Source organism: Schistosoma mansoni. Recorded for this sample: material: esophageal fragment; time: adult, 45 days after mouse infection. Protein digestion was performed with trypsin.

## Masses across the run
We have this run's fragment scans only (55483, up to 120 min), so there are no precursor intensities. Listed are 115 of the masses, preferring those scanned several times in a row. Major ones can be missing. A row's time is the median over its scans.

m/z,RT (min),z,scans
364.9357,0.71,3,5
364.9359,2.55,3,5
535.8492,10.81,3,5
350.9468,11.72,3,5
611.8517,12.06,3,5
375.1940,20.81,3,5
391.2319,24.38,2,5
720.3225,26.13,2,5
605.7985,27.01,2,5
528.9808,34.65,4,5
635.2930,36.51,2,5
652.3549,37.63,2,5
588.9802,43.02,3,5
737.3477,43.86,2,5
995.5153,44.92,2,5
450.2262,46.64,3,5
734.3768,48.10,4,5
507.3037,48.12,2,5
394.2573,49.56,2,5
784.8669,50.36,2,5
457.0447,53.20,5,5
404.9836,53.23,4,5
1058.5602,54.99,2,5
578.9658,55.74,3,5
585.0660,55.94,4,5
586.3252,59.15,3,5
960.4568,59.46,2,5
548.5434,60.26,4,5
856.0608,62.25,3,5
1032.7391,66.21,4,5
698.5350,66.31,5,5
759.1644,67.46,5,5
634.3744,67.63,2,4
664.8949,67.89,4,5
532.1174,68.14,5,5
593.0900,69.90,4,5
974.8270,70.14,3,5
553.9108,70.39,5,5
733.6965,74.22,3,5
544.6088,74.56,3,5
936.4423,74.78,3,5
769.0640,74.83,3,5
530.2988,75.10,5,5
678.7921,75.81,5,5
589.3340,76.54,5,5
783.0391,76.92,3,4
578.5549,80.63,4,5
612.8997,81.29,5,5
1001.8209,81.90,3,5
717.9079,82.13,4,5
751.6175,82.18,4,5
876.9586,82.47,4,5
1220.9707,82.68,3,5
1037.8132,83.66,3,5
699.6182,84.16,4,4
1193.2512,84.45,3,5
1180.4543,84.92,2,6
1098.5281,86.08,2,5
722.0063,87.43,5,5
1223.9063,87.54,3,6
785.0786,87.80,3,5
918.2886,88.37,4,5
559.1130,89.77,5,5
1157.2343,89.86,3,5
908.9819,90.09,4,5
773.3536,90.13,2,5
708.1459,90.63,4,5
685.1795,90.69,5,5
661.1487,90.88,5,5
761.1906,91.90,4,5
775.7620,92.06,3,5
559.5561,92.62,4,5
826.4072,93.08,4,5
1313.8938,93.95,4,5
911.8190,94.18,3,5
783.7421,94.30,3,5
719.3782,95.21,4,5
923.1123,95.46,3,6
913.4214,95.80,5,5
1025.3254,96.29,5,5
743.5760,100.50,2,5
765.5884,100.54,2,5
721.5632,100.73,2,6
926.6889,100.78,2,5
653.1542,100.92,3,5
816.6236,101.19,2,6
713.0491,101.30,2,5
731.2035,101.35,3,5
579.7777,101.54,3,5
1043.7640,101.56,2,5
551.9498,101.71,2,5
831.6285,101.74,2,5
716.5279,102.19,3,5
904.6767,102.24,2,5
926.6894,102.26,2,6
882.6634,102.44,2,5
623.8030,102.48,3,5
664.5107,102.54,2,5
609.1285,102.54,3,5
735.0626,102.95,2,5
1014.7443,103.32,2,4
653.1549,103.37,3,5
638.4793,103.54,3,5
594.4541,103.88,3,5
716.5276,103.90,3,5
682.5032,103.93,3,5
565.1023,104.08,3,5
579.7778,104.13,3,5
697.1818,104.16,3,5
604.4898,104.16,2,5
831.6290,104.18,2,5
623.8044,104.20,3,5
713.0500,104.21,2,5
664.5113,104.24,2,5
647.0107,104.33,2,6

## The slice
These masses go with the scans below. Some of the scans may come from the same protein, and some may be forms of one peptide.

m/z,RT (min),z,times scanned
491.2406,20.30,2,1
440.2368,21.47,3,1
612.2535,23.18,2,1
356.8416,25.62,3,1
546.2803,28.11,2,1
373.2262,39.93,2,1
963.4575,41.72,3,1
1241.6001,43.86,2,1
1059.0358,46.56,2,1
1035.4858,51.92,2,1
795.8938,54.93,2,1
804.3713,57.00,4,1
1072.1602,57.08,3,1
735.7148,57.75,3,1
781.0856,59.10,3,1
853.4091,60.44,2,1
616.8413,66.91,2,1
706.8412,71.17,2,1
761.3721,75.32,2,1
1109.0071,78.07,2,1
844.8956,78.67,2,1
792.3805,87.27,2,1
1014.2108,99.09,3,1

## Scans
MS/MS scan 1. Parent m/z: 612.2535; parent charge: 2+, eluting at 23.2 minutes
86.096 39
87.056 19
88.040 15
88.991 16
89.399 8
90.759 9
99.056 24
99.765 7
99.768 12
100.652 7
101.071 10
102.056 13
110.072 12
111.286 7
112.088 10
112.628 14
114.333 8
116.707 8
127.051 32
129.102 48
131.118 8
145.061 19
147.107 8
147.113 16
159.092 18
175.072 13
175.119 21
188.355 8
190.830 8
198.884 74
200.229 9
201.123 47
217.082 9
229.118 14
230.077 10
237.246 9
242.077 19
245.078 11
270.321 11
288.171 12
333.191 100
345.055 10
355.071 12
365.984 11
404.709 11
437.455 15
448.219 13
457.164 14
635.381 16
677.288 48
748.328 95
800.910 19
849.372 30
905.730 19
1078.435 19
Best hit: GSDNTANDDWK with an M+1 precursor
Reliability: very high, 99%
From: RNA helicase (A0A3Q0KVF3)
Assigned peaks:
86.096 39 unknown
87.056 19 imm N
88.040 15 imm D
88.991 16 unknown
89.399 8 unknown
90.759 9 unknown
99.056 24 unknown
99.765 7 unknown
99.768 12 unknown
100.652 7 unknown
101.071 10 unknown
102.056 13 unknown
110.072 12 unknown
111.286 7 unknown
112.088 10 unknown
112.628 14 unknown
114.333 8 unknown
116.707 8 unknown
127.051 32 b2-H2O
129.102 48 y1-H2O
131.118 8 unknown
145.061 19 b2
147.107 8 unknown
147.113 16 y1
159.092 18 imm W
175.072 13 unknown
175.119 21 unknown
188.355 8 unknown
190.830 8 unknown
198.884 74 unknown
200.229 9 unknown
201.123 47 unknown
217.082 9 unknown
229.118 14 unknown
230.077 10 unknown
237.246 9 unknown
242.077 19 b3-H2O
245.078 11 unknown
270.321 11 unknown
288.171 12 unknown
333.191 100 y2
345.055 10 unknown
355.071 12 unknown
365.984 11 unknown
404.709 11 unknown
437.455 15 unknown
448.219 13 y3
457.164 14 b5-H2O
635.381 16 unknown
677.288 48 y5
748.328 95 y6
800.910 19 unknown
849.372 30 y7
905.730 19 unknown
1078.435 19 y9

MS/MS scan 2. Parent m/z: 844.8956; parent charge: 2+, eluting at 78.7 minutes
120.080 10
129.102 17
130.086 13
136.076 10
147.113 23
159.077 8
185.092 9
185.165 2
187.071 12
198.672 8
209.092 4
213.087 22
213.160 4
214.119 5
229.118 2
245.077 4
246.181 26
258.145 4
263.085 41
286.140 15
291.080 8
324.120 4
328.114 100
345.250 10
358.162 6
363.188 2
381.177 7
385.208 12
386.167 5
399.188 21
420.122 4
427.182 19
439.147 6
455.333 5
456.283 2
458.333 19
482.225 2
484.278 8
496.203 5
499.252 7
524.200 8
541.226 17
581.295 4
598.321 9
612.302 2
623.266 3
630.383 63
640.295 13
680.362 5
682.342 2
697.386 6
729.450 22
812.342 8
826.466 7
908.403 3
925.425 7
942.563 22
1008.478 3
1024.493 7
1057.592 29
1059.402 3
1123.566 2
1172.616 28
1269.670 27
Best hit: C(pyrocam)FEPDDVNVGDLVVK
Reliability: moderate, 75%
From: Uncharacterized protein (A0A5K4F0T8), if the peptide is right
Assigned peaks:
120.080 10 imm F
129.102 17 y1-H2O
130.086 13 y1-NH3
136.076 10 unknown
147.113 23 y1
159.077 8 unknown
185.092 9 int PD-CO
185.165 2 int LV-CO
187.071 12 unknown
198.672 8 unknown
209.092 4 unknown
213.087 22 int PD
213.160 4 int LV
214.119 5 int VN
229.118 2 int DL
245.077 4 unknown
246.181 26 y2
258.145 4 unknown
263.085 41 a2
286.140 15 int GDL
291.080 8 b2
324.120 4 unknown
328.114 100 int PDD
345.250 10 y3
358.162 6 unknown
363.188 2 unknown
381.177 7 unknown
385.208 12 int VGDL
386.167 5 int NVGD
399.188 21 unknown
420.122 4 b3
427.182 19 int PDDV
439.147 6 unknown
455.333 5 unknown
456.283 2 unknown
458.333 19 y4
482.225 2 unknown
484.278 8 unknown
496.203 5 unknown
499.252 7 unknown
524.200 8 unknown
541.226 17 int PDDVN
581.295 4 unknown
598.321 9 unknown
612.302 2 unknown
623.266 3 unknown
630.383 63 y6
640.295 13 int PDDVNV
680.362 5 unknown
682.342 2 unknown
697.386 6 unknown
729.450 22 y7
812.342 8 unknown
826.466 7 y8-NH3
908.403 3 unknown
925.425 7 unknown
942.563 22 y9
1008.478 3 unknown
1024.493 7 unknown
1057.592 29 y10
1059.402 3 b9
1123.566 2 unknown
1172.616 28 y11
1269.670 27 y12

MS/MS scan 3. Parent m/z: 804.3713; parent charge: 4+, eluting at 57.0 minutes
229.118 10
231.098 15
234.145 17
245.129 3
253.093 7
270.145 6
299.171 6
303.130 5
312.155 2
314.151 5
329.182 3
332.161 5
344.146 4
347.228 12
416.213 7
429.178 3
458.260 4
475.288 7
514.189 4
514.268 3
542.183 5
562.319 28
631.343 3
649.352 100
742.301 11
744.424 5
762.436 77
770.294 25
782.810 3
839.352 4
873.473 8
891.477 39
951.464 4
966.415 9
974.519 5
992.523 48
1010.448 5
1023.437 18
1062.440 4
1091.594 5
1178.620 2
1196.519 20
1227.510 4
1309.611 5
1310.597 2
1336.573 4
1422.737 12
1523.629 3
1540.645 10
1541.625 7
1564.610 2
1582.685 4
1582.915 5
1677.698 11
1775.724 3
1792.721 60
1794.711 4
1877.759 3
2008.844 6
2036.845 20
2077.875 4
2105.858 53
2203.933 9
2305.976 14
Best hit: DLDSSDHPVTENTEHDPFSVTELSSQLSK
Reliability: very high, 99%
From: Uncharacterized protein (A0A5K4F0T8)
Assigned peaks:
229.118 10 b2
231.098 15 int TE
234.145 17 y2
245.129 3 int PF
253.093 7 int DH
270.145 6 unknown
299.171 6 unknown
303.130 5 int SSQ
312.155 2 unknown
314.151 5 int PFS-H2O
329.182 3 int SQL
332.161 5 int PFS
344.146 4 b3
347.228 12 y3
416.213 7 int LSSQ
429.178 3 unknown
458.260 4 y4-NH3
475.288 7 y4
514.189 4 unknown
514.268 3 unknown
542.183 5 unknown
562.319 28 y5
631.343 3 y6-H2O
649.352 100 y6
742.301 11 a7
744.424 5 y7-H2O
762.436 77 y7
770.294 25 b7
782.810 3 unknown
839.352 4 b15++
873.473 8 y8-H2O
891.477 39 y8
951.464 4 unknown
966.415 9 b9
974.519 5 y9-H2O
992.523 48 y9
1010.448 5 unknown
1023.437 18 unknown
1062.440 4 b19++
1091.594 5 y10
1178.620 2 y11
1196.519 20 unknown
1227.510 4 unknown
1309.611 5 unknown
1310.597 2 unknown
1336.573 4 unknown
1422.737 12 y13
1523.629 3 unknown
1540.645 10 b14
1541.625 7 unknown
1564.610 2 unknown
1582.685 4 unknown
1582.915 5 unknown
1677.698 11 b15
1775.724 3 unknown
1792.721 60 b16
1794.711 4 unknown
1877.759 3 unknown
2008.844 6 a18
2036.845 20 b18
2077.875 4 unknown
2105.858 53 b19-H2O
2203.933 9 unknown
2305.976 14 b21-H2O

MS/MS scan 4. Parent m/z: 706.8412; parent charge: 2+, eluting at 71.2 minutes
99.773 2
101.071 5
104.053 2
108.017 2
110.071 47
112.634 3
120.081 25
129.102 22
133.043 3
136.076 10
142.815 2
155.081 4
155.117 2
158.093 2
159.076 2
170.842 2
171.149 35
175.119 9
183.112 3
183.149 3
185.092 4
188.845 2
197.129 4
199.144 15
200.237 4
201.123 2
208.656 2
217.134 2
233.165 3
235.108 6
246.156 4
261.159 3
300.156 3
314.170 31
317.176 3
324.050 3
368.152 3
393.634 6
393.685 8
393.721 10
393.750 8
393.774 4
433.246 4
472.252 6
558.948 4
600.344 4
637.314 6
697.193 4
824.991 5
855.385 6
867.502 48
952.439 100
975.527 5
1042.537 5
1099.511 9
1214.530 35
Best hit: VVDFPSMMSLMR
Reliability: very high, 99%
From: Phospholipase B-like (A0A5K4F1M4)
Assigned peaks:
99.773 2 unknown
101.071 5 unknown
104.053 2 imm M
108.017 2 unknown
110.071 47 unknown
112.634 3 unknown
120.081 25 imm F
129.102 22 unknown
133.043 3 unknown
136.076 10 unknown
142.815 2 unknown
155.081 4 unknown
155.117 2 unknown
158.093 2 y1-NH3
159.076 2 unknown
170.842 2 unknown
171.149 35 a2
175.119 9 y1
183.112 3 int SL-H2O
183.149 3 unknown
185.092 4 int PS
188.845 2 unknown
197.129 4 unknown
199.144 15 b2
200.237 4 unknown
201.123 2 int SL
208.656 2 unknown
217.134 2 unknown
233.165 3 unknown
235.108 6 unknown
246.156 4 unknown
261.159 3 unknown
300.156 3 unknown
314.170 31 b3
317.176 3 unknown
324.050 3 unknown
368.152 3 unknown
393.634 6 unknown
393.685 8 unknown
393.721 10 unknown
393.750 8 unknown
393.774 4 unknown
433.246 4 unknown
472.252 6 unknown
558.948 4 unknown
600.344 4 unknown
637.314 6 y5
697.193 4 unknown
824.991 5 unknown
855.385 6 y7
867.502 48 unknown
952.439 100 y8
975.527 5 unknown
1042.537 5 unknown
1099.511 9 y9
1214.530 35 y10

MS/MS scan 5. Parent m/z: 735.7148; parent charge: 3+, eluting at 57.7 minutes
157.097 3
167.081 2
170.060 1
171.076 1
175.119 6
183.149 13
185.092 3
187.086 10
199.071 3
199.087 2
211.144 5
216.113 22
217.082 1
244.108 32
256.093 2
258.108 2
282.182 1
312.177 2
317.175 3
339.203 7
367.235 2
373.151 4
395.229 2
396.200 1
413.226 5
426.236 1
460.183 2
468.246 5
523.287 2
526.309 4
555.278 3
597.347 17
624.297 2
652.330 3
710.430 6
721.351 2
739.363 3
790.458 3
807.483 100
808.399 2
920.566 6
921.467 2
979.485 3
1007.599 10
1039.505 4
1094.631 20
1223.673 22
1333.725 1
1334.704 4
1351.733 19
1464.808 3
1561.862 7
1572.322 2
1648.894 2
Best hit: GWESPSPIQESSIPIALTHR
Reliability: very high, 99%
From: RNA helicase (A0A3Q0KVF3)
Assigned peaks:
157.097 3 int SP-CO
167.081 2 int SP-H2O
170.060 1 unknown
171.076 1 unknown
175.119 6 y1
183.149 13 int PI-CO
185.092 3 int SP
187.086 10 unknown
199.071 3 int ES-H2O
199.087 2 unknown
211.144 5 int PI
216.113 22 a2
217.082 1 int ES
244.108 32 b2
256.093 2 unknown
258.108 2 int QE
282.182 1 int PIA
312.177 2 y2
317.175 3 unknown
339.203 7 int PIQ
367.235 2 unknown
373.151 4 b3
395.229 2 int PSPI
396.200 1 y3-NH3
413.226 5 y3
426.236 1 int SPIQ
460.183 2 b4
468.246 5 int PIQE
523.287 2 int PSPIQ
526.309 4 y4
555.278 3 int PIQES
597.347 17 y5
624.297 2 unknown
652.330 3 int PSPIQE
710.430 6 y6
721.351 2 unknown
739.363 3 unknown
790.458 3 y7-NH3
807.483 100 y7
808.399 2 unknown
920.566 6 y8
921.467 2 unknown
979.485 3 unknown
1007.599 10 y9
1039.505 4 unknown
1094.631 20 y10
1223.673 22 y11
1333.725 1 y12-H2O
1334.704 4 y12-NH3
1351.733 19 y12
1464.808 3 y13
1561.862 7 y14
1572.322 2 unknown
1648.894 2 y15

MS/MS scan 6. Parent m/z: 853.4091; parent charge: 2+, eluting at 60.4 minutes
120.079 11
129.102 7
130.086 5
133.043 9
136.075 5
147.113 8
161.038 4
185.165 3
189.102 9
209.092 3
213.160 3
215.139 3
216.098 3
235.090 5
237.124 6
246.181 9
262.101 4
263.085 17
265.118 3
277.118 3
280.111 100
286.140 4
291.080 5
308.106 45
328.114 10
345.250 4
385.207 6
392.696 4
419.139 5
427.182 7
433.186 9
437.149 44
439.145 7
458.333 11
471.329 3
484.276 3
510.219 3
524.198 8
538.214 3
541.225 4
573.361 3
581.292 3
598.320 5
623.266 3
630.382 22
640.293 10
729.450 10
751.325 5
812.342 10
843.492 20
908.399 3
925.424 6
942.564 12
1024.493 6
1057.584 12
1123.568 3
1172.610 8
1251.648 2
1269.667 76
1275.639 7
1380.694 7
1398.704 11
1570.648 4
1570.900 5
Best hit: C(cam)FEPDDVNVGDLVVK
Reliability: very high, 99%
From: Uncharacterized protein (A0A5K4F0T8)
Assigned peaks:
120.079 11 imm F
129.102 7 y1-H2O
130.086 5 y1-NH3
133.043 9 a1
136.075 5 unknown
147.113 8 y1
161.038 4 unknown
185.165 3 int LV-CO
189.102 9 unknown
209.092 3 unknown
213.160 3 int LV
215.139 3 unknown
216.098 3 unknown
235.090 5 unknown
237.124 6 unknown
246.181 9 y2
262.101 4 unknown
263.085 17 unknown
265.118 3 unknown
277.118 3 int FE
280.111 100 a2
286.140 4 int GDL
291.080 5 unknown
308.106 45 b2
328.114 10 int PDD
345.250 4 y3
385.207 6 int VGDL
392.696 4 unknown
419.139 5 b3-H2O
427.182 7 int PDDV
433.186 9 unknown
437.149 44 b3
439.145 7 unknown
458.333 11 y4
471.329 3 unknown
484.276 3 unknown
510.219 3 unknown
524.198 8 unknown
538.214 3 unknown
541.225 4 int PDDVN
573.361 3 y5
581.292 3 unknown
598.320 5 unknown
623.266 3 unknown
630.382 22 y6
640.293 10 int PDDVNV
729.450 10 y7
751.325 5 unknown
812.342 10 unknown
843.492 20 y8
908.399 3 unknown
925.424 6 unknown
942.564 12 y9
1024.493 6 unknown
1057.584 12 y10
1123.568 3 unknown
1172.610 8 y11
1251.648 2 y12-H2O
1269.667 76 y12
1275.639 7 unknown
1380.694 7 y13-H2O
1398.704 11 y13
1570.648 4 unknown
1570.900 5 unknown

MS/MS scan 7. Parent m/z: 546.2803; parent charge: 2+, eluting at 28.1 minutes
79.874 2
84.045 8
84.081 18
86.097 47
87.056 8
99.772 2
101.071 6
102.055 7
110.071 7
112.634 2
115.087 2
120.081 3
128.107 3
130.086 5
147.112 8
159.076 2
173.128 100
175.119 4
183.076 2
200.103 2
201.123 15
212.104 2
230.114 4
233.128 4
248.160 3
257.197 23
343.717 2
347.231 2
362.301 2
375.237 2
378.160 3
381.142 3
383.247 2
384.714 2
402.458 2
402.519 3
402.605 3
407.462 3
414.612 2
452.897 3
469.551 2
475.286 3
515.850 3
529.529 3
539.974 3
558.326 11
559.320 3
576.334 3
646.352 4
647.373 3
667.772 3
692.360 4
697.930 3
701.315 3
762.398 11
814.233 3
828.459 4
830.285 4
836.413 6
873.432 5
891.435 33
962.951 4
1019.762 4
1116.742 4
Best hit: SIEDATQVTK
Reliability: very high, 99%
From: Uncharacterized protein (A0A5K4F0T8)
Assigned peaks:
79.874 2 unknown
84.045 8 imm E-H2O
84.081 18 imm K-NH3
86.097 47 imm L/I
87.056 8 unknown
99.772 2 unknown
101.071 6 imm Q
102.055 7 imm E
110.071 7 unknown
112.634 2 unknown
115.087 2 unknown
120.081 3 unknown
128.107 3 unknown
130.086 5 y1-NH3
147.112 8 y1
159.076 2 unknown
173.128 100 a2
175.119 4 unknown
183.076 2 unknown
200.103 2 unknown
201.123 15 b2
212.104 2 int TQ-H2O
230.114 4 int TQ
233.128 4 unknown
248.160 3 y2
257.197 23 unknown
343.717 2 unknown
347.231 2 y3
362.301 2 unknown
375.237 2 unknown
378.160 3 unknown
381.142 3 unknown
383.247 2 unknown
384.714 2 unknown
402.458 2 unknown
402.519 3 unknown
402.605 3 unknown
407.462 3 unknown
414.612 2 unknown
452.897 3 unknown
469.551 2 unknown
475.286 3 y4
515.850 3 unknown
529.529 3 unknown
539.974 3 unknown
558.326 11 y5-H2O
559.320 3 unknown
576.334 3 y5
646.352 4 unknown
647.373 3 y6
667.772 3 unknown
692.360 4 unknown
697.930 3 unknown
701.315 3 unknown
762.398 11 y7
814.233 3 unknown
828.459 4 unknown
830.285 4 unknown
836.413 6 unknown
873.432 5 y8-H2O
891.435 33 y8
962.951 4 unknown
1019.762 4 unknown
1116.742 4 unknown

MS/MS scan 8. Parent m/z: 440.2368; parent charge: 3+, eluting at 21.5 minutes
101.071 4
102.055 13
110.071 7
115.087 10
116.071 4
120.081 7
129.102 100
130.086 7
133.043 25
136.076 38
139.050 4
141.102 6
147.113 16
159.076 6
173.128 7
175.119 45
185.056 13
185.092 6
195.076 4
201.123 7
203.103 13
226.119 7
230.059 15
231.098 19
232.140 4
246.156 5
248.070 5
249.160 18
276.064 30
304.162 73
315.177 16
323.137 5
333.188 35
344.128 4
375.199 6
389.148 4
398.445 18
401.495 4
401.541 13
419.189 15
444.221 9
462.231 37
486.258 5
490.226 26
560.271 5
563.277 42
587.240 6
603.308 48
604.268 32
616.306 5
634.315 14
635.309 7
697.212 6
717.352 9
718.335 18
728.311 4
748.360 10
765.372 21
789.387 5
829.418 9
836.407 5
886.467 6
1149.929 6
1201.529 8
Best hit: LKTEVNATETGR
Reliability: very high, 99%
From: Protein CASP (A0A3Q0KFQ7)
Assigned peaks:
101.071 4 unknown
102.055 13 imm E
110.071 7 unknown
115.087 10 unknown
116.071 4 unknown
120.081 7 unknown
129.102 100 unknown
130.086 7 unknown
133.043 25 unknown
136.076 38 unknown
139.050 4 unknown
141.102 6 unknown
147.113 16 unknown
159.076 6 unknown
173.128 7 unknown
175.119 45 y1
185.056 13 unknown
185.092 6 unknown
195.076 4 unknown
201.123 7 unknown
203.103 13 unknown
226.119 7 unknown
230.059 15 unknown
231.098 19 unknown
232.140 4 y2
246.156 5 unknown
248.070 5 unknown
249.160 18 unknown
276.064 30 unknown
304.162 73 unknown
315.177 16 y3-H2O
323.137 5 unknown
333.188 35 y3
344.128 4 unknown
375.199 6 unknown
389.148 4 unknown
398.445 18 unknown
401.495 4 unknown
401.541 13 unknown
419.189 15 unknown
444.221 9 y4-H2O
462.231 37 y4
486.258 5 unknown
490.226 26 unknown
560.271 5 unknown
563.277 42 y5
587.240 6 unknown
603.308 48 y11++
604.268 32 unknown
616.306 5 y6-H2O
634.315 14 y6
635.309 7 unknown
697.212 6 unknown
717.352 9 unknown
718.335 18 unknown
728.311 4 unknown
748.360 10 y7
765.372 21 unknown
789.387 5 unknown
829.418 9 y8-H2O
836.407 5 unknown
886.467 6 unknown
1149.929 6 unknown
1201.529 8 unknown
Looks chimeric with: C(cam)DLADER/2 at m/z 439.69, with b2 276.064, y2 304.162, b3 389.148, y3 419.189, y4 490.226, y6 718.335

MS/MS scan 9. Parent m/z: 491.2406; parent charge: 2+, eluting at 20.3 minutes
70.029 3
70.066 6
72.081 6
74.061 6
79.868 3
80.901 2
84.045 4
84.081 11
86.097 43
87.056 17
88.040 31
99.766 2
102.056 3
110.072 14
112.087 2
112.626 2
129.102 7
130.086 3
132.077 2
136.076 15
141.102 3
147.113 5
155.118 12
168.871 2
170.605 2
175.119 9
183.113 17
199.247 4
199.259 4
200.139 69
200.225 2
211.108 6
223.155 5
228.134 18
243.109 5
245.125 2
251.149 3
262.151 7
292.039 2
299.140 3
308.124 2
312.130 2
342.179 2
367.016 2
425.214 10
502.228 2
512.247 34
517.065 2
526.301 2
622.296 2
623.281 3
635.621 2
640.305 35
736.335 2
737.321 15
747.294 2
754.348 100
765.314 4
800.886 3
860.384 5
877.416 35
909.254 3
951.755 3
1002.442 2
Best hit: NLNQSYSR
Reliability: very high, 99%
From: Uncharacterized protein (A0A5K4F0T8)
Assigned peaks:
70.029 3 unknown
70.066 6 unknown
72.081 6 unknown
74.061 6 unknown
79.868 3 unknown
80.901 2 unknown
84.045 4 imm Q-NH3
84.081 11 unknown
86.097 43 imm L/I
87.056 17 a1
88.040 31 unknown
99.766 2 unknown
102.056 3 unknown
110.072 14 unknown
112.087 2 imm R-NH3
112.626 2 unknown
129.102 7 unknown
130.086 3 unknown
132.077 2 unknown
136.076 15 imm Y
141.102 3 unknown
147.113 5 unknown
155.118 12 unknown
168.871 2 unknown
170.605 2 unknown
175.119 9 y1
183.113 17 unknown
199.247 4 unknown
199.259 4 unknown
200.139 69 a2
200.225 2 unknown
211.108 6 b2-NH3
223.155 5 unknown
228.134 18 b2
243.109 5 int NQ
245.125 2 y2-NH3
251.149 3 unknown
262.151 7 y2
292.039 2 unknown
299.140 3 unknown
308.124 2 unknown
312.130 2 unknown
342.179 2 b3
367.016 2 unknown
425.214 10 y3
502.228 2 unknown
512.247 34 y4
517.065 2 unknown
526.301 2 unknown
622.296 2 y5-H2O
623.281 3 y5-NH3
635.621 2 unknown
640.305 35 y5
736.335 2 y6-H2O
737.321 15 y6-NH3
747.294 2 unknown
754.348 100 y6
765.314 4 unknown
800.886 3 unknown
860.384 5 unknown
877.416 35 unknown
909.254 3 unknown
951.755 3 unknown
1002.442 2 unknown

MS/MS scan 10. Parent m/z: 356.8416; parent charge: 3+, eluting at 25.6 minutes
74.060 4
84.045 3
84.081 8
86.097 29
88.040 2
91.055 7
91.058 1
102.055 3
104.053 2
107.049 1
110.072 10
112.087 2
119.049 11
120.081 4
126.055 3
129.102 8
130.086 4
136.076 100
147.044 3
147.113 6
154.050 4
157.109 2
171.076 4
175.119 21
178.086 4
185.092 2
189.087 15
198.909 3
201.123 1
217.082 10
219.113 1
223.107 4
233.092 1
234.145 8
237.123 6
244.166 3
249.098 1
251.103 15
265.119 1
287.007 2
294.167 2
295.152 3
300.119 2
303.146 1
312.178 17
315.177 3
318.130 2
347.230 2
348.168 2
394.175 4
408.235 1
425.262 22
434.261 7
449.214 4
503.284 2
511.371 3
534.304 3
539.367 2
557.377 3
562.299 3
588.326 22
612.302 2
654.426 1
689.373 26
Best hit: YSETYLHR
Reliability: very high, 99%
From: RNA helicase (A0A3Q0KVF3)
Assigned peaks:
74.060 4 imm T
84.045 3 imm E-H2O
84.081 8 unknown
86.097 29 imm L/I
88.040 2 unknown
91.055 7 unknown
91.058 1 unknown
102.055 3 imm E
104.053 2 unknown
107.049 1 unknown
110.072 10 imm H
112.087 2 imm R-NH3
119.049 11 unknown
120.081 4 unknown
126.055 3 unknown
129.102 8 unknown
130.086 4 unknown
136.076 100 imm Y
147.044 3 unknown
147.113 6 unknown
154.050 4 unknown
157.109 2 y1-H2O
171.076 4 unknown
175.119 21 y1
178.086 4 unknown
185.092 2 unknown
189.087 15 int SE-CO
198.909 3 unknown
201.123 1 unknown
217.082 10 int SE
219.113 1 unknown
223.107 4 a2
233.092 1 b2-H2O
234.145 8 unknown
237.123 6 int TY-CO
244.166 3 unknown
249.098 1 unknown
251.103 15 b2
265.119 1 int TY
287.007 2 unknown
294.167 2 y2-H2O
295.152 3 y2-NH3
300.119 2 int SET-H2O
303.146 1 unknown
312.178 17 y2
315.177 3 unknown
318.130 2 int SET
347.230 2 unknown
348.168 2 unknown
394.175 4 unknown
408.235 1 y3-NH3
425.262 22 y3
434.261 7 unknown
449.214 4 unknown
503.284 2 unknown
511.371 3 unknown
534.304 3 unknown
539.367 2 unknown
557.377 3 unknown
562.299 3 unknown
588.326 22 y4
612.302 2 unknown
654.426 1 unknown
689.373 26 y5

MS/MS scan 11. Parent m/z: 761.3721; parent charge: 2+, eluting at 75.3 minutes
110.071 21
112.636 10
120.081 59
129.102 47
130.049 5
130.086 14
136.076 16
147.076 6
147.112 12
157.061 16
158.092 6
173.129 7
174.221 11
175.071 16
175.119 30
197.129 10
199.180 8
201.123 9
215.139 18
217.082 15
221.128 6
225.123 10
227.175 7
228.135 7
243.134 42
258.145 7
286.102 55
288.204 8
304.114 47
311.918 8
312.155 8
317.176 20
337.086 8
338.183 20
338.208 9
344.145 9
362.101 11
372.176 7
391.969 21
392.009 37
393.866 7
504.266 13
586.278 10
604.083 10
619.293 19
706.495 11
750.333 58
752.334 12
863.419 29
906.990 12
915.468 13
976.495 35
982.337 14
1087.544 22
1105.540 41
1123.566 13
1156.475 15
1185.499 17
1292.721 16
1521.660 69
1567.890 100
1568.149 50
Best hit: SSELELLMDDLEK
Reliability: very high, 99%
From: Protein CASP (A0A3Q0KFQ7)
Assigned peaks:
110.071 21 unknown
112.636 10 unknown
120.081 59 unknown
129.102 47 y1-H2O
130.049 5 unknown
130.086 14 y1-NH3
136.076 16 unknown
147.076 6 a2
147.112 12 y1
157.061 16 b2-H2O
158.092 6 unknown
173.129 7 unknown
174.221 11 unknown
175.071 16 b2
175.119 30 unknown
197.129 10 unknown
199.180 8 unknown
201.123 9 unknown
215.139 18 unknown
217.082 15 unknown
221.128 6 unknown
225.123 10 unknown
227.175 7 unknown
228.135 7 unknown
243.134 42 unknown
258.145 7 y2-H2O
286.102 55 b3-H2O
288.204 8 unknown
304.114 47 b3
311.918 8 unknown
312.155 8 unknown
317.176 20 unknown
337.086 8 unknown
338.183 20 unknown
338.208 9 unknown
344.145 9 int DDL
362.101 11 int MDD
372.176 7 int ELE
391.969 21 unknown
392.009 37 unknown
393.866 7 unknown
504.266 13 y4
586.278 10 unknown
604.083 10 unknown
619.293 19 y5
706.495 11 unknown
750.333 58 y6
752.334 12 unknown
863.419 29 y7
906.990 12 unknown
915.468 13 unknown
976.495 35 y8
982.337 14 unknown
1087.544 22 unknown
1105.540 41 y9
1123.566 13 unknown
1156.475 15 unknown
1185.499 17 unknown
1292.721 16 unknown
1521.660 69 unknown
1567.890 100 unknown
1568.149 50 unknown

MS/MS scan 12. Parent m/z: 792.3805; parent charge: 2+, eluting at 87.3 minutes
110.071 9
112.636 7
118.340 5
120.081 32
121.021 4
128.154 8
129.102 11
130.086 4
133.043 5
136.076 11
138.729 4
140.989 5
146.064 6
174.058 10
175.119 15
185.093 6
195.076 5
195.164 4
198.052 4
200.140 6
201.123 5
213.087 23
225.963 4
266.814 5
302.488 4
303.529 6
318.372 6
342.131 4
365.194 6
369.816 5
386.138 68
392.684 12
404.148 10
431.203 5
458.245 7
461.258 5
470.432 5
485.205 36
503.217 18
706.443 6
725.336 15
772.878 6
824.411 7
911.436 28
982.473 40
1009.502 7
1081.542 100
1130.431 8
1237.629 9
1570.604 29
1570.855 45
Best hit: (ac)-METVVASVYNSWR
Reliability: very high, 99%
From: Protein CASP (A0A3Q0KFQ7)
Assigned peaks:
110.071 9 unknown
112.636 7 unknown
118.340 5 unknown
120.081 32 unknown
121.021 4 unknown
128.154 8 unknown
129.102 11 unknown
130.086 4 unknown
133.043 5 unknown
136.076 11 imm Y
138.729 4 unknown
140.989 5 unknown
146.064 6 a1
174.058 10 b1
175.119 15 y1
185.093 6 unknown
195.076 5 unknown
195.164 4 unknown
198.052 4 unknown
200.140 6 unknown
201.123 5 int TV
213.087 23 unknown
225.963 4 unknown
266.814 5 unknown
302.488 4 unknown
303.529 6 unknown
318.372 6 unknown
342.131 4 unknown
365.194 6 unknown
369.816 5 unknown
386.138 68 b3-H2O
392.684 12 unknown
404.148 10 b3
431.203 5 y3-NH3
458.245 7 unknown
461.258 5 unknown
470.432 5 unknown
485.205 36 b4-H2O
503.217 18 b4
706.443 6 unknown
725.336 15 y5
772.878 6 unknown
824.411 7 y6
911.436 28 y7
982.473 40 y8
1009.502 7 unknown
1081.542 100 y9
1130.431 8 unknown
1237.629 9 unknown
1570.604 29 unknown
1570.855 45 unknown

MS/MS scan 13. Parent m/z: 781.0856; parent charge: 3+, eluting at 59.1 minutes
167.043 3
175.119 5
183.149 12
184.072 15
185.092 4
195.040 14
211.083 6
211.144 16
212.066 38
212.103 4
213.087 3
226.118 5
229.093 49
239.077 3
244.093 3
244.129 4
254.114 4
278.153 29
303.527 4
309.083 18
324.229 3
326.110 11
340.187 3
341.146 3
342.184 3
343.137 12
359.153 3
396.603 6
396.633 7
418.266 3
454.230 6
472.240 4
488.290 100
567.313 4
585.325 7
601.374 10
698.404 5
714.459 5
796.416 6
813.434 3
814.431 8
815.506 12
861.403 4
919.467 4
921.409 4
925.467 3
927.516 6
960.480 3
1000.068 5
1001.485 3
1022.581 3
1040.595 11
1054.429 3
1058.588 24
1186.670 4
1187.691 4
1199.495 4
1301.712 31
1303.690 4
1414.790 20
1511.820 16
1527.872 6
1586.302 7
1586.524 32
Best hit: NNNPSSSILIDKNETLLPIMK
Reliability: very high, 99%
From: Uncharacterized protein (A0A5K4F0T8)
Assigned peaks:
167.043 3 unknown
175.119 5 unknown
183.149 12 int LP-CO
184.072 15 unknown
185.092 4 int PS
195.040 14 unknown
211.083 6 b2-H2O
211.144 16 int LP
212.066 38 b2-NH3
212.103 4 int NP
213.087 3 unknown
226.118 5 unknown
229.093 49 b2
239.077 3 unknown
244.093 3 int NE
244.129 4 int DK
254.114 4 unknown
278.153 29 y2
303.527 4 unknown
309.083 18 unknown
324.229 3 int LLP
326.110 11 b3-NH3
340.187 3 unknown
341.146 3 unknown
342.184 3 int PIM
343.137 12 b3
359.153 3 unknown
396.603 6 unknown
396.633 7 unknown
418.266 3 unknown
454.230 6 unknown
472.240 4 int PSSSI
488.290 100 y4
567.313 4 unknown
585.325 7 int PSSSIL
601.374 10 y5
698.404 5 unknown
714.459 5 y6
796.416 6 unknown
813.434 3 unknown
814.431 8 unknown
815.506 12 y7
861.403 4 unknown
919.467 4 unknown
921.409 4 unknown
925.467 3 unknown
927.516 6 y8-NH3
960.480 3 unknown
1000.068 5 y18++
1001.485 3 unknown
1022.581 3 unknown
1040.595 11 unknown
1054.429 3 unknown
1058.588 24 y9
1186.670 4 unknown
1187.691 4 unknown
1199.495 4 unknown
1301.712 31 y11
1303.690 4 unknown
1414.790 20 y12
1511.820 16 unknown
1527.872 6 y13
1586.302 7 unknown
1586.524 32 unknown

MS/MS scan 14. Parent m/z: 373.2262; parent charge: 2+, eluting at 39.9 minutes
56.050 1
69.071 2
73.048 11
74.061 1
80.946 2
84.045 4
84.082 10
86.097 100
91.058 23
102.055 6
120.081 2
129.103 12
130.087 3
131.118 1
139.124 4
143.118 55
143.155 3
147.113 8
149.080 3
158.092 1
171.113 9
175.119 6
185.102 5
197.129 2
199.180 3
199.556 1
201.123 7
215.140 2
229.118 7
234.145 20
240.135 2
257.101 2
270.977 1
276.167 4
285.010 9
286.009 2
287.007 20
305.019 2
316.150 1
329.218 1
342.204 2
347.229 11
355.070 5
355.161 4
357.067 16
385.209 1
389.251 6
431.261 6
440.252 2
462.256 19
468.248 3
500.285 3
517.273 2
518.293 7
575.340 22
Best hit: GLIDISK
Reliability: very high, 98%
From: RNA helicase (A0A3Q0KVF3)
Assigned peaks:
56.050 1 unknown
69.071 2 unknown
73.048 11 unknown
74.061 1 unknown
80.946 2 unknown
84.045 4 unknown
84.082 10 imm K-NH3
86.097 100 imm L/I
91.058 23 unknown
102.055 6 unknown
120.081 2 unknown
129.103 12 y1-H2O
130.087 3 y1-NH3
131.118 1 unknown
139.124 4 unknown
143.118 55 a2
143.155 3 unknown
147.113 8 y1
149.080 3 unknown
158.092 1 unknown
171.113 9 b2
175.119 6 unknown
185.102 5 unknown
197.129 2 unknown
199.180 3 unknown
199.556 1 unknown
201.123 7 int IS
215.140 2 unknown
229.118 7 int ID
234.145 20 y2
240.135 2 unknown
257.101 2 unknown
270.977 1 unknown
276.167 4 unknown
285.010 9 unknown
286.009 2 unknown
287.007 20 unknown
305.019 2 unknown
316.150 1 int DIS
329.218 1 y3-H2O
342.204 2 int LID
347.229 11 y3
355.070 5 unknown
355.161 4 unknown
357.067 16 unknown
385.209 1 unknown
389.251 6 unknown
431.261 6 unknown
440.252 2 unknown
462.256 19 y4
468.248 3 unknown
500.285 3 unknown
517.273 2 unknown
518.293 7 unknown
575.340 22 y5

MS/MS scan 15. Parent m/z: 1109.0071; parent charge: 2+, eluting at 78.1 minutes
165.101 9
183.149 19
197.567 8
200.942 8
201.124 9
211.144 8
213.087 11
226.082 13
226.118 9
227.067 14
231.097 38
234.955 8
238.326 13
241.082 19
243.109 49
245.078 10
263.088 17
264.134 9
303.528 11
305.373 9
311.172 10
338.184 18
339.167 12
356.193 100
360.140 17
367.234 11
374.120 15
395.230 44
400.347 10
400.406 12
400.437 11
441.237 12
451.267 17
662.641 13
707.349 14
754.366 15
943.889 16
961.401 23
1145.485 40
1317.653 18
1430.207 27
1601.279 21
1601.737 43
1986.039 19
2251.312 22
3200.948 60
Best hit: QNIISWGC(cam)LPSPITEEEDE
Reliability: high, 90%
From: Uncharacterized protein (A0A5K4F0T8)
Assigned peaks:
165.101 9 unknown
183.149 19 unknown
197.567 8 unknown
200.942 8 unknown
201.124 9 unknown
211.144 8 unknown
213.087 11 unknown
226.082 13 b2-NH3
226.118 9 unknown
227.067 14 unknown
231.097 38 unknown
234.955 8 unknown
238.326 13 unknown
241.082 19 unknown
243.109 49 b2
245.078 10 y2-H2O
263.088 17 y2
264.134 9 unknown
303.528 11 unknown
305.373 9 unknown
311.172 10 unknown
338.184 18 b3-H2O
339.167 12 b3-NH3
356.193 100 b3
360.140 17 int TEE
367.234 11 unknown
374.120 15 y3-H2O
395.230 44 int LPSP
400.347 10 unknown
400.406 12 unknown
400.437 11 unknown
441.237 12 int PITE
451.267 17 b4-H2O
662.641 13 unknown
707.349 14 unknown
754.366 15 unknown
943.889 16 unknown
961.401 23 y8
1145.485 40 y10
1317.653 18 unknown
1430.207 27 unknown
1601.279 21 unknown
1601.737 43 unknown
1986.039 19 unknown
2251.312 22 unknown
3200.948 60 unknown

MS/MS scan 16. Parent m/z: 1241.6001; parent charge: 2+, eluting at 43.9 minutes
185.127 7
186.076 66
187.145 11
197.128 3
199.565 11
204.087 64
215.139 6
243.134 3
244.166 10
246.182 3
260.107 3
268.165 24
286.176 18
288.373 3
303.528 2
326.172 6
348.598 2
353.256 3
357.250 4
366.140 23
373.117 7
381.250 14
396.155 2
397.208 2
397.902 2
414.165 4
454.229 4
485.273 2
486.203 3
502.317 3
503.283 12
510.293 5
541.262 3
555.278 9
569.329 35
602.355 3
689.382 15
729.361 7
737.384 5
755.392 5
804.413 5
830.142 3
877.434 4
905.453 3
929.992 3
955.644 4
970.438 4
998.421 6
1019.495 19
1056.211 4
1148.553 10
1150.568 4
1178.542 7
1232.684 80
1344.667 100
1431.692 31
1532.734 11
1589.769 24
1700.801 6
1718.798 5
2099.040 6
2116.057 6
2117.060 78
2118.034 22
Best hit: ALTIEGTSPVENTDSVQEVK with O-linked sugar of composition HexNAc1Hex1 (+365.132 Da); the site is not settled
Reliability: high, 90%
From: Clumping factor A (Fibrinogen-binding protein A) (Fibrinogen receptor A), putative (G4LX87)
Assigned peaks:
185.127 7 b2
186.076 66 ox HexNAc-H2O
187.145 11 int LT-CO
197.128 3 int PV
199.565 11 unknown
204.087 64 ox HexNAc
215.139 6 int LT
243.134 3 int IE
244.166 10 unknown
246.182 3 y2
260.107 3 unknown
268.165 24 b3-H2O
286.176 18 b3
288.373 3 unknown
303.528 2 unknown
326.172 6 int PVE
348.598 2 unknown
353.256 3 unknown
357.250 4 unknown
366.140 23 ox HexHexNAc
373.117 7 unknown
381.250 14 b4-H2O
396.155 2 unknown
397.208 2 unknown
397.902 2 unknown
414.165 4 unknown
454.229 4 unknown
485.273 2 y4-H2O
486.203 3 unknown
502.317 3 unknown
503.283 12 y4
510.293 5 b5-H2O
541.262 3 int PVENT
555.278 9 unknown
569.329 35 unknown
602.355 3 y5
689.382 15 y6
729.361 7 unknown
737.384 5 unknown
755.392 5 b8-H2O
804.413 5 y7
830.142 3 unknown
877.434 4 unknown
905.453 3 y8
929.992 3 unknown
955.644 4 unknown
970.438 4 unknown
998.421 6 unknown
1019.495 19 y9
1056.211 4 unknown
1148.553 10 y10
1150.568 4 unknown
1178.542 7 unknown
1232.684 80 unknown
1344.667 100 y12
1431.692 31 y13
1532.734 11 y14
1589.769 24 y15
1700.801 6 y16-H2O
1718.798 5 y16
2099.040 6 unknown
2116.057 6 unknown
2117.060 78 Y0
2118.034 22 unknown

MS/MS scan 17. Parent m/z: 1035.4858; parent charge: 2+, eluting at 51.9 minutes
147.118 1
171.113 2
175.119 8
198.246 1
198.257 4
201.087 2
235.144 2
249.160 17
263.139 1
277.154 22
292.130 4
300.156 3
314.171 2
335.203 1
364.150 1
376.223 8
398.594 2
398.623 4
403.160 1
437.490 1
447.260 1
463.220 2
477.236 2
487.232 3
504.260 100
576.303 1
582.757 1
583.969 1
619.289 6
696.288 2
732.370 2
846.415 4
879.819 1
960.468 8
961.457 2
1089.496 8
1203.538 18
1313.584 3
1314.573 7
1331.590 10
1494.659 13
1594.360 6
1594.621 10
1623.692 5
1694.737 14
Best hit: LYVAEYQNENNLDPMTR
Reliability: very high, 99%
From: RNA helicase (A0A3Q0KVF3)
Assigned peaks:
147.118 1 unknown
171.113 2 int VA
175.119 8 y1
198.246 1 unknown
198.257 4 unknown
201.087 2 int AE
235.144 2 int YV-CO
249.160 17 a2
263.139 1 int YV
277.154 22 b2
292.130 4 int YQ
300.156 3 int VAE
314.171 2 unknown
335.203 1 unknown
364.150 1 int AEY
376.223 8 b3
398.594 2 unknown
398.623 4 unknown
403.160 1 unknown
437.490 1 unknown
447.260 1 b4
463.220 2 int YVAE
477.236 2 unknown
487.232 3 y4-NH3
504.260 100 y4
576.303 1 b5
582.757 1 unknown
583.969 1 unknown
619.289 6 y5
696.288 2 unknown
732.370 2 y6
846.415 4 y7
879.819 1 unknown
960.468 8 y8
961.457 2 unknown
1089.496 8 y9
1203.538 18 y10
1313.584 3 y11-H2O
1314.573 7 y11-NH3
1331.590 10 y11
1494.659 13 y12
1594.360 6 unknown
1594.621 10 unknown
1623.692 5 y13
1694.737 14 y14

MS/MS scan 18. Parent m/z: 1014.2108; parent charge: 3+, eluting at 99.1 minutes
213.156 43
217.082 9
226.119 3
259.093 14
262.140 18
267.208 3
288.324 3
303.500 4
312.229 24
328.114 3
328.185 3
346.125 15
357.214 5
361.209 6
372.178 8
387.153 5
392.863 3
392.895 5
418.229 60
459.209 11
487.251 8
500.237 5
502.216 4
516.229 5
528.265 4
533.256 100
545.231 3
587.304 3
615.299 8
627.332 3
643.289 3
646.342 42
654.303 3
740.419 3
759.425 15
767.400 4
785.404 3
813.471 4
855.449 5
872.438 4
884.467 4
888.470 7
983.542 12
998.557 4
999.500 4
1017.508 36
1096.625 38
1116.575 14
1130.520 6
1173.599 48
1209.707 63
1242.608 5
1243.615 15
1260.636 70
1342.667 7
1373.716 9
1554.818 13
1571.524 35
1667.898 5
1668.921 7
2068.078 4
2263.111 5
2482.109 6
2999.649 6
Best hit: IVVLDEADKLLSEELISGVEEILN(deam)GVDK
Reliability: very high, 99%
From: RNA helicase (A0A3Q0KVF3)
Assigned peaks:
213.156 43 b2
217.082 9 int SE
226.119 3 unknown
259.093 14 int EE
262.140 18 y2
267.208 3 unknown
288.324 3 unknown
303.500 4 unknown
312.229 24 b3
328.114 3 int SEE-H2O
328.185 3 int VLD
346.125 15 int SEE
357.214 5 int DKL
361.209 6 y3
372.178 8 int EEL
387.153 5 int N(deam)GVD
392.863 3 unknown
392.895 5 unknown
418.229 60 y4
459.209 11 int LSEE
487.251 8 unknown
500.237 5 unknown
502.216 4 unknown
516.229 5 y5-NH3
528.265 4 unknown
533.256 100 y5
545.231 3 unknown
587.304 3 y11++
615.299 8 unknown
627.332 3 unknown
643.289 3 unknown
646.342 42 y6
654.303 3 unknown
740.419 3 b7
759.425 15 y7
767.400 4 unknown
785.404 3 unknown
813.471 4 unknown
855.449 5 b8
872.438 4 unknown
884.467 4 unknown
888.470 7 y8
983.542 12 b9
998.557 4 unknown
999.500 4 y9-H2O
1017.508 36 y9
1096.625 38 b10
1116.575 14 y10
1130.520 6 unknown
1173.599 48 y11
1209.707 63 b11
1242.608 5 y12-H2O
1243.615 15 y12-NH3
1260.636 70 y12
1342.667 7 unknown
1373.716 9 y13
1554.818 13 b14
1571.524 35 unknown
1667.898 5 b15
1668.921 7 unknown
2068.078 4 unknown
2263.111 5 unknown
2482.109 6 unknown
2999.649 6 unknown

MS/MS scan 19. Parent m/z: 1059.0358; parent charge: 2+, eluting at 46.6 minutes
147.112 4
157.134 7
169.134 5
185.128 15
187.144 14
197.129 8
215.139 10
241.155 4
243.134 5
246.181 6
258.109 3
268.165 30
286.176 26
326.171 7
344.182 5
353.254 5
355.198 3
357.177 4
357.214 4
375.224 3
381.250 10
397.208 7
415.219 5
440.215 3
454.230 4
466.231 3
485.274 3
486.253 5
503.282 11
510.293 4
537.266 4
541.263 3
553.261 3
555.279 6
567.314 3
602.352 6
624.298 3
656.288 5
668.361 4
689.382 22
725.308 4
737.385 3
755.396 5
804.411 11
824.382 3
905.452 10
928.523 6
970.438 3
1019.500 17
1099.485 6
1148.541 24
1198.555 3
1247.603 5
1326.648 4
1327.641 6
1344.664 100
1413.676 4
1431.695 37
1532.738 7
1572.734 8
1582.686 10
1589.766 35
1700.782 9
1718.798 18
Best hit: ALTIEGTSPVENTDSVQEVK
Reliability: very high, 99%
From: Clumping factor A (Fibrinogen-binding protein A) (Fibrinogen receptor A), putative (G4LX87)
Assigned peaks:
147.112 4 y1
157.134 7 a2
169.134 5 int PV-CO
185.128 15 b2
187.144 14 int LT-CO
197.129 8 int PV
215.139 10 int LT
241.155 4 unknown
243.134 5 int IE
246.181 6 y2
258.109 3 int QE
268.165 30 b3-H2O
286.176 26 b3
326.171 7 int PVE
344.182 5 int TIE
353.254 5 unknown
355.198 3 unknown
357.177 4 int VQE
357.214 4 y3-H2O
375.224 3 y3
381.250 10 b4-H2O
397.208 7 unknown
415.219 5 unknown
440.215 3 int PVEN
454.230 4 unknown
466.231 3 unknown
485.274 3 y4-H2O
486.253 5 y4-NH3
503.282 11 y4
510.293 4 b5-H2O
537.266 4 unknown
541.263 3 int PVENT
553.261 3 unknown
555.279 6 unknown
567.314 3 b6-H2O
602.352 6 y5
624.298 3 unknown
656.288 5 int PVENTD
668.361 4 b7-H2O
689.382 22 y6
725.308 4 unknown
737.385 3 unknown
755.396 5 b8-H2O
804.411 11 y7
824.382 3 unknown
905.452 10 y8
928.523 6 unknown
970.438 3 unknown
1019.500 17 y9
1099.485 6 unknown
1148.541 24 y10
1198.555 3 unknown
1247.603 5 y11
1326.648 4 y12-H2O
1327.641 6 y12-NH3
1344.664 100 y12
1413.676 4 y13-H2O
1431.695 37 y13
1532.738 7 y14
1572.734 8 y15-NH3
1582.686 10 unknown
1589.766 35 y15
1700.782 9 y16-H2O
1718.798 18 y16

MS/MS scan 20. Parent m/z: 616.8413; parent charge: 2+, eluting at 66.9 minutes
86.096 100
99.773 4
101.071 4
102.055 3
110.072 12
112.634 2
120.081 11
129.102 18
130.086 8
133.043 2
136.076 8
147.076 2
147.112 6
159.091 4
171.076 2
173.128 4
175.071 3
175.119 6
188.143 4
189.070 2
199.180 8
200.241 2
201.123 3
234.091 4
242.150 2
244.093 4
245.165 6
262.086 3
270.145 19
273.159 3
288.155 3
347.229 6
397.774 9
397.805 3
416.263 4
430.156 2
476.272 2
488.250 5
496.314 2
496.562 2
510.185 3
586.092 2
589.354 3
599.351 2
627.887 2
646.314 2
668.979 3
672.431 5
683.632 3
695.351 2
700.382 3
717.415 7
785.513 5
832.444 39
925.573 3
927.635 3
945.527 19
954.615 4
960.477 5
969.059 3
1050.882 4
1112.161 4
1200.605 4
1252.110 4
Best hit: SSLLDQLESLK
Reliability: very high, 99%
From: Protein CASP (A0A3Q0KFQ7)
Assigned peaks:
86.096 100 imm L/I
99.773 4 unknown
101.071 4 imm Q
102.055 3 imm E
110.072 12 unknown
112.634 2 unknown
120.081 11 unknown
129.102 18 y1-H2O
130.086 8 y1-NH3
133.043 2 unknown
136.076 8 unknown
147.076 2 a2
147.112 6 y1
159.091 4 unknown
171.076 2 unknown
173.128 4 int SL-CO
175.071 3 b2
175.119 6 unknown
188.143 4 unknown
189.070 2 unknown
199.180 8 unknown
200.241 2 unknown
201.123 3 int SL
234.091 4 unknown
242.150 2 int QL
244.093 4 int DQ
245.165 6 unknown
262.086 3 unknown
270.145 19 b3-H2O
273.159 3 unknown
288.155 3 b3
347.229 6 y3
397.774 9 unknown
397.805 3 unknown
416.263 4 unknown
430.156 2 unknown
476.272 2 y4
488.250 5 unknown
496.314 2 unknown
496.562 2 unknown
510.185 3 unknown
586.092 2 unknown
589.354 3 y5
599.351 2 unknown
627.887 2 unknown
646.314 2 unknown
668.979 3 unknown
672.431 5 unknown
683.632 3 unknown
695.351 2 unknown
700.382 3 y6-NH3
717.415 7 y6
785.513 5 unknown
832.444 39 y7
925.573 3 unknown
927.635 3 unknown
945.527 19 y8
954.615 4 unknown
960.477 5 unknown
969.059 3 unknown
1050.882 4 unknown
1112.161 4 unknown
1200.605 4 unknown
1252.110 4 unknown

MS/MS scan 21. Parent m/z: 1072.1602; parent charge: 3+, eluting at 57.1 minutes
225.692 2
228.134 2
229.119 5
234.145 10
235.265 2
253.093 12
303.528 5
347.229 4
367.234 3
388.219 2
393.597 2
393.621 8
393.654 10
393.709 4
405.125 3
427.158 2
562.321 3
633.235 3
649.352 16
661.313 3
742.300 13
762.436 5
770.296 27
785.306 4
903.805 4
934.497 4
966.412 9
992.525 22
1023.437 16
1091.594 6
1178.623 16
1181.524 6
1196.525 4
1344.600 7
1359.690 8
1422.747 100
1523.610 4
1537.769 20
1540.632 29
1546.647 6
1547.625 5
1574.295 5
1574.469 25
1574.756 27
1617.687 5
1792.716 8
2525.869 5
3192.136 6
Same neutral mass as scan 3, in a different charge state and at about the same time. Shared peaks include that scan's y3, y5, y6, y7, y9, y10, y11 and y13.
Best hit: DLDSSDHPVTENTEHDPFSVTELSSQLSK
Reliability: very high, 99%
From: Uncharacterized protein (A0A5K4F0T8)
Assigned peaks:
225.692 2 unknown
228.134 2 unknown
229.119 5 b2
234.145 10 y2
235.265 2 unknown
253.093 12 int DH
303.528 5 unknown
347.229 4 y3
367.234 3 unknown
388.219 2 unknown
393.597 2 unknown
393.621 8 unknown
393.654 10 unknown
393.709 4 unknown
405.125 3 int DSSD
427.158 2 int SSDH
562.321 3 y5
633.235 3 b6
649.352 16 y6
661.313 3 unknown
742.300 13 a7
762.436 5 y7
770.296 27 b7
785.306 4 unknown
903.805 4 unknown
934.497 4 unknown
966.412 9 b9
992.525 22 y9
1023.437 16 unknown
1091.594 6 y10
1178.623 16 y11
1181.524 6 unknown
1196.525 4 unknown
1344.600 7 unknown
1359.690 8 unknown
1422.747 100 y13
1523.610 4 b14-NH3
1537.769 20 y14
1540.632 29 b14
1546.647 6 unknown
1547.625 5 unknown
1574.295 5 unknown
1574.469 25 unknown
1574.756 27 unknown
1617.687 5 unknown
1792.716 8 b16
2525.869 5 unknown
3192.136 6 unknown

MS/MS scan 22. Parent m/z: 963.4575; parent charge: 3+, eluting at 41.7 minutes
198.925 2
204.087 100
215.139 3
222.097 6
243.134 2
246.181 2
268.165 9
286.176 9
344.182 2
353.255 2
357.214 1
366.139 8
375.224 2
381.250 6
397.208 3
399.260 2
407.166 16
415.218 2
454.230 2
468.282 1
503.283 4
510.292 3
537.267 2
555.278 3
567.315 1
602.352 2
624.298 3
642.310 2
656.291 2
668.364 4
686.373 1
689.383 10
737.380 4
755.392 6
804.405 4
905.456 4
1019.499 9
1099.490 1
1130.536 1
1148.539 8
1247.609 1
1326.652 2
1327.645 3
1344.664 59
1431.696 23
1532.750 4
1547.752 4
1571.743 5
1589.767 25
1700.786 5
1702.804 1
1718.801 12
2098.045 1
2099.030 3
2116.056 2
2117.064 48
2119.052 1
Best hit: ALTIEGTSPVENTDSVQEVK with O-linked sugar of composition HexNAc3Hex1 (+771.291 Da); the site is not settled
Reliability: high, 90%
From: Clumping factor A (Fibrinogen-binding protein A) (Fibrinogen receptor A), putative (G4LX87)
Assigned peaks:
198.925 2 unknown
204.087 100 ox HexNAc
215.139 3 int LT
222.097 6 unknown
243.134 2 int IE
246.181 2 y2
268.165 9 b3-H2O
286.176 9 b3
344.182 2 int TIE
353.255 2 unknown
357.214 1 y3-H2O
366.139 8 ox HexHexNAc
375.224 2 y3
381.250 6 b4-H2O
397.208 3 unknown
399.260 2 b4
407.166 16 unknown
415.218 2 unknown
454.230 2 unknown
468.282 1 unknown
503.283 4 y4
510.292 3 b5-H2O
537.267 2 unknown
555.278 3 unknown
567.315 1 b6-H2O
602.352 2 y5
624.298 3 unknown
642.310 2 unknown
656.291 2 int PVENTD
668.364 4 b7-H2O
686.373 1 b7
689.383 10 y6
737.380 4 unknown
755.392 6 b8-H2O
804.405 4 y7
905.456 4 y8
1019.499 9 y9
1099.490 1 unknown
1130.536 1 y10-H2O
1148.539 8 y10
1247.609 1 y11
1326.652 2 y12-H2O
1327.645 3 y12-NH3
1344.664 59 y12
1431.696 23 y13
1532.750 4 y14
1547.752 4 unknown
1571.743 5 y15-H2O
1589.767 25 y15
1700.786 5 y16-H2O
1702.804 1 unknown
1718.801 12 y16
2098.045 1 unknown
2099.030 3 unknown
2116.056 2 unknown
2117.064 48 Y0
2119.052 1 unknown

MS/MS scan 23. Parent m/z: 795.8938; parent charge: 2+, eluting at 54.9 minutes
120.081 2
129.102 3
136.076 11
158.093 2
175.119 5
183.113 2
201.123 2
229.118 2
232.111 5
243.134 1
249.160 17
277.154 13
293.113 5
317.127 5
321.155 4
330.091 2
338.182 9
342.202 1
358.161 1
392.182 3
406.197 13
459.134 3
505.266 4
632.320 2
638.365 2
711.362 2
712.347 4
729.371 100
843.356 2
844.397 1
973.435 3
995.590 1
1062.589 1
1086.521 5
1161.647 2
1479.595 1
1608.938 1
Best hit: LYEVLEDPPIC(cam)SR
Reliability: very high, 99%
From: Ctg4a-related (A0A3Q0KGK5)
Assigned peaks:
120.081 2 unknown
129.102 3 unknown
136.076 11 imm Y
158.093 2 y1-NH3
175.119 5 y1
183.113 2 unknown
201.123 2 int EV-CO
229.118 2 int EV
232.111 5 unknown
243.134 1 int LE
249.160 17 a2
277.154 13 b2
293.113 5 int YE
317.127 5 unknown
321.155 4 unknown
330.091 2 unknown
338.182 9 unknown
342.202 1 int EVL
358.161 1 int LED
392.182 3 int YEV
406.197 13 b3
459.134 3 unknown
505.266 4 b4
632.320 2 y5
638.365 2 unknown
711.362 2 y6-H2O
712.347 4 y6-NH3
729.371 100 y6
843.356 2 unknown
844.397 1 y7
973.435 3 y8
995.590 1 unknown
1062.589 1 unknown
1086.521 5 y9
1161.647 2 unknown
1479.595 1 unknown
1608.938 1 unknown

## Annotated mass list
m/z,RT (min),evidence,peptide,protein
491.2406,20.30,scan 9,NLNQSYSR,Uncharacterized protein (A0A5K4F0T8)
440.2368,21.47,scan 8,LKTEVNATETGR,Protein CASP (A0A3Q0KFQ7)
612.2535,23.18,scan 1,GSDNTANDDWK with an M+1 precursor,RNA helicase (A0A3Q0KVF3)
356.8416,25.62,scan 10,YSETYLHR,RNA helicase (A0A3Q0KVF3)
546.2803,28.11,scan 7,SIEDATQVTK,Uncharacterized protein (A0A5K4F0T8)
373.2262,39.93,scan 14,GLIDISK,RNA helicase (A0A3Q0KVF3)
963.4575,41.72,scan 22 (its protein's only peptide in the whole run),ALTIEGTSPVENTDSVQEVK + O-linked sugar of composition HexNAc3Hex1 (+771.291 Da) (site open),"Clumping factor A (Fibrinogen-binding protein A) (Fibrinogen receptor A), putative (G4LX87) (rests on one peptide)"
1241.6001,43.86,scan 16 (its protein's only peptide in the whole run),"ALTIEGTSPVENTDSVQEVK plus O-linked sugar of composition HexNAc1Hex1 (+365.132 Da), site not determined","Clumping factor A (Fibrinogen-binding protein A) (Fibrinogen receptor A), putative (G4LX87) (rests on one peptide)"
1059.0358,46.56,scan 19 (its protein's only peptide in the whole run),ALTIEGTSPVENTDSVQEVK,"Clumping factor A (Fibrinogen-binding protein A) (Fibrinogen receptor A), putative (G4LX87) (rests on one peptide)"
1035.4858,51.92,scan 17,LYVAEYQNENNLDPMTR,RNA helicase (A0A3Q0KVF3)
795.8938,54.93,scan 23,LYEVLEDPPIC(cam)SR,Ctg4a-related (A0A3Q0KGK5)
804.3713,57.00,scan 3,DLDSSDHPVTENTEHDPFSVTELSSQLSK,Uncharacterized protein (A0A5K4F0T8)
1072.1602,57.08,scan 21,DLDSSDHPVTENTEHDPFSVTELSSQLSK,Uncharacterized protein (A0A5K4F0T8)
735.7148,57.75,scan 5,GWESPSPIQESSIPIALTHR,RNA helicase (A0A3Q0KVF3)
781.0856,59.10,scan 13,NNNPSSSILIDKNETLLPIMK,Uncharacterized protein (A0A5K4F0T8)
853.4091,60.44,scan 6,C(cam)FEPDDVNVGDLVVK,Uncharacterized protein (A0A5K4F0T8)
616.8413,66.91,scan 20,SSLLDQLESLK,Protein CASP (A0A3Q0KFQ7)
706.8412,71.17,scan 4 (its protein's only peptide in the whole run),VVDFPSMMSLMR,Phospholipase B-like (A0A5K4F1M4) (rests on one peptide)
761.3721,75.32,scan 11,SSELELLMDDLEK,Protein CASP (A0A3Q0KFQ7)
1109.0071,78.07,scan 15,QNIISWGC(cam)LPSPITEEEDE,Uncharacterized protein (A0A5K4F0T8)
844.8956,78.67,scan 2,C(pyrocam)FEPDDVNVGDLVVK (uncertain),"Uncharacterized protein (A0A5K4F0T8), if the peptide is right"
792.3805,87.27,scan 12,(ac)-METVVASVYNSWR,Protein CASP (A0A3Q0KFQ7)
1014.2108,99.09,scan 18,IVVLDEADKLLSEELISGVEEILN(deam)GVDK,RNA helicase (A0A3Q0KVF3)

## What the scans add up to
- Scans 1, 5, 10, 14, 17 and 18: 6 peptides of RNA helicase (A0A3Q0KVF3). These scans cover residues 8-18, 60-79, 177-183, 186-213, 358-365 and 412-428 of its 449 residues.
- Scans 3, 6, 7, 9, 13, 15 and 21: 6 peptides of Uncharacterized protein (A0A5K4F0T8). These scans cover residues 11-25, 130-137, 230-239, 284-312, 523-543 and 651-669 of its 669 residues. Scan 2 may belong here too.
- Scans 8, 11, 12 and 20: 4 peptides of Protein CASP (A0A3Q0KFQ7). These scans cover residues 1-13, 225-249 and 301-311 of its 688 residues.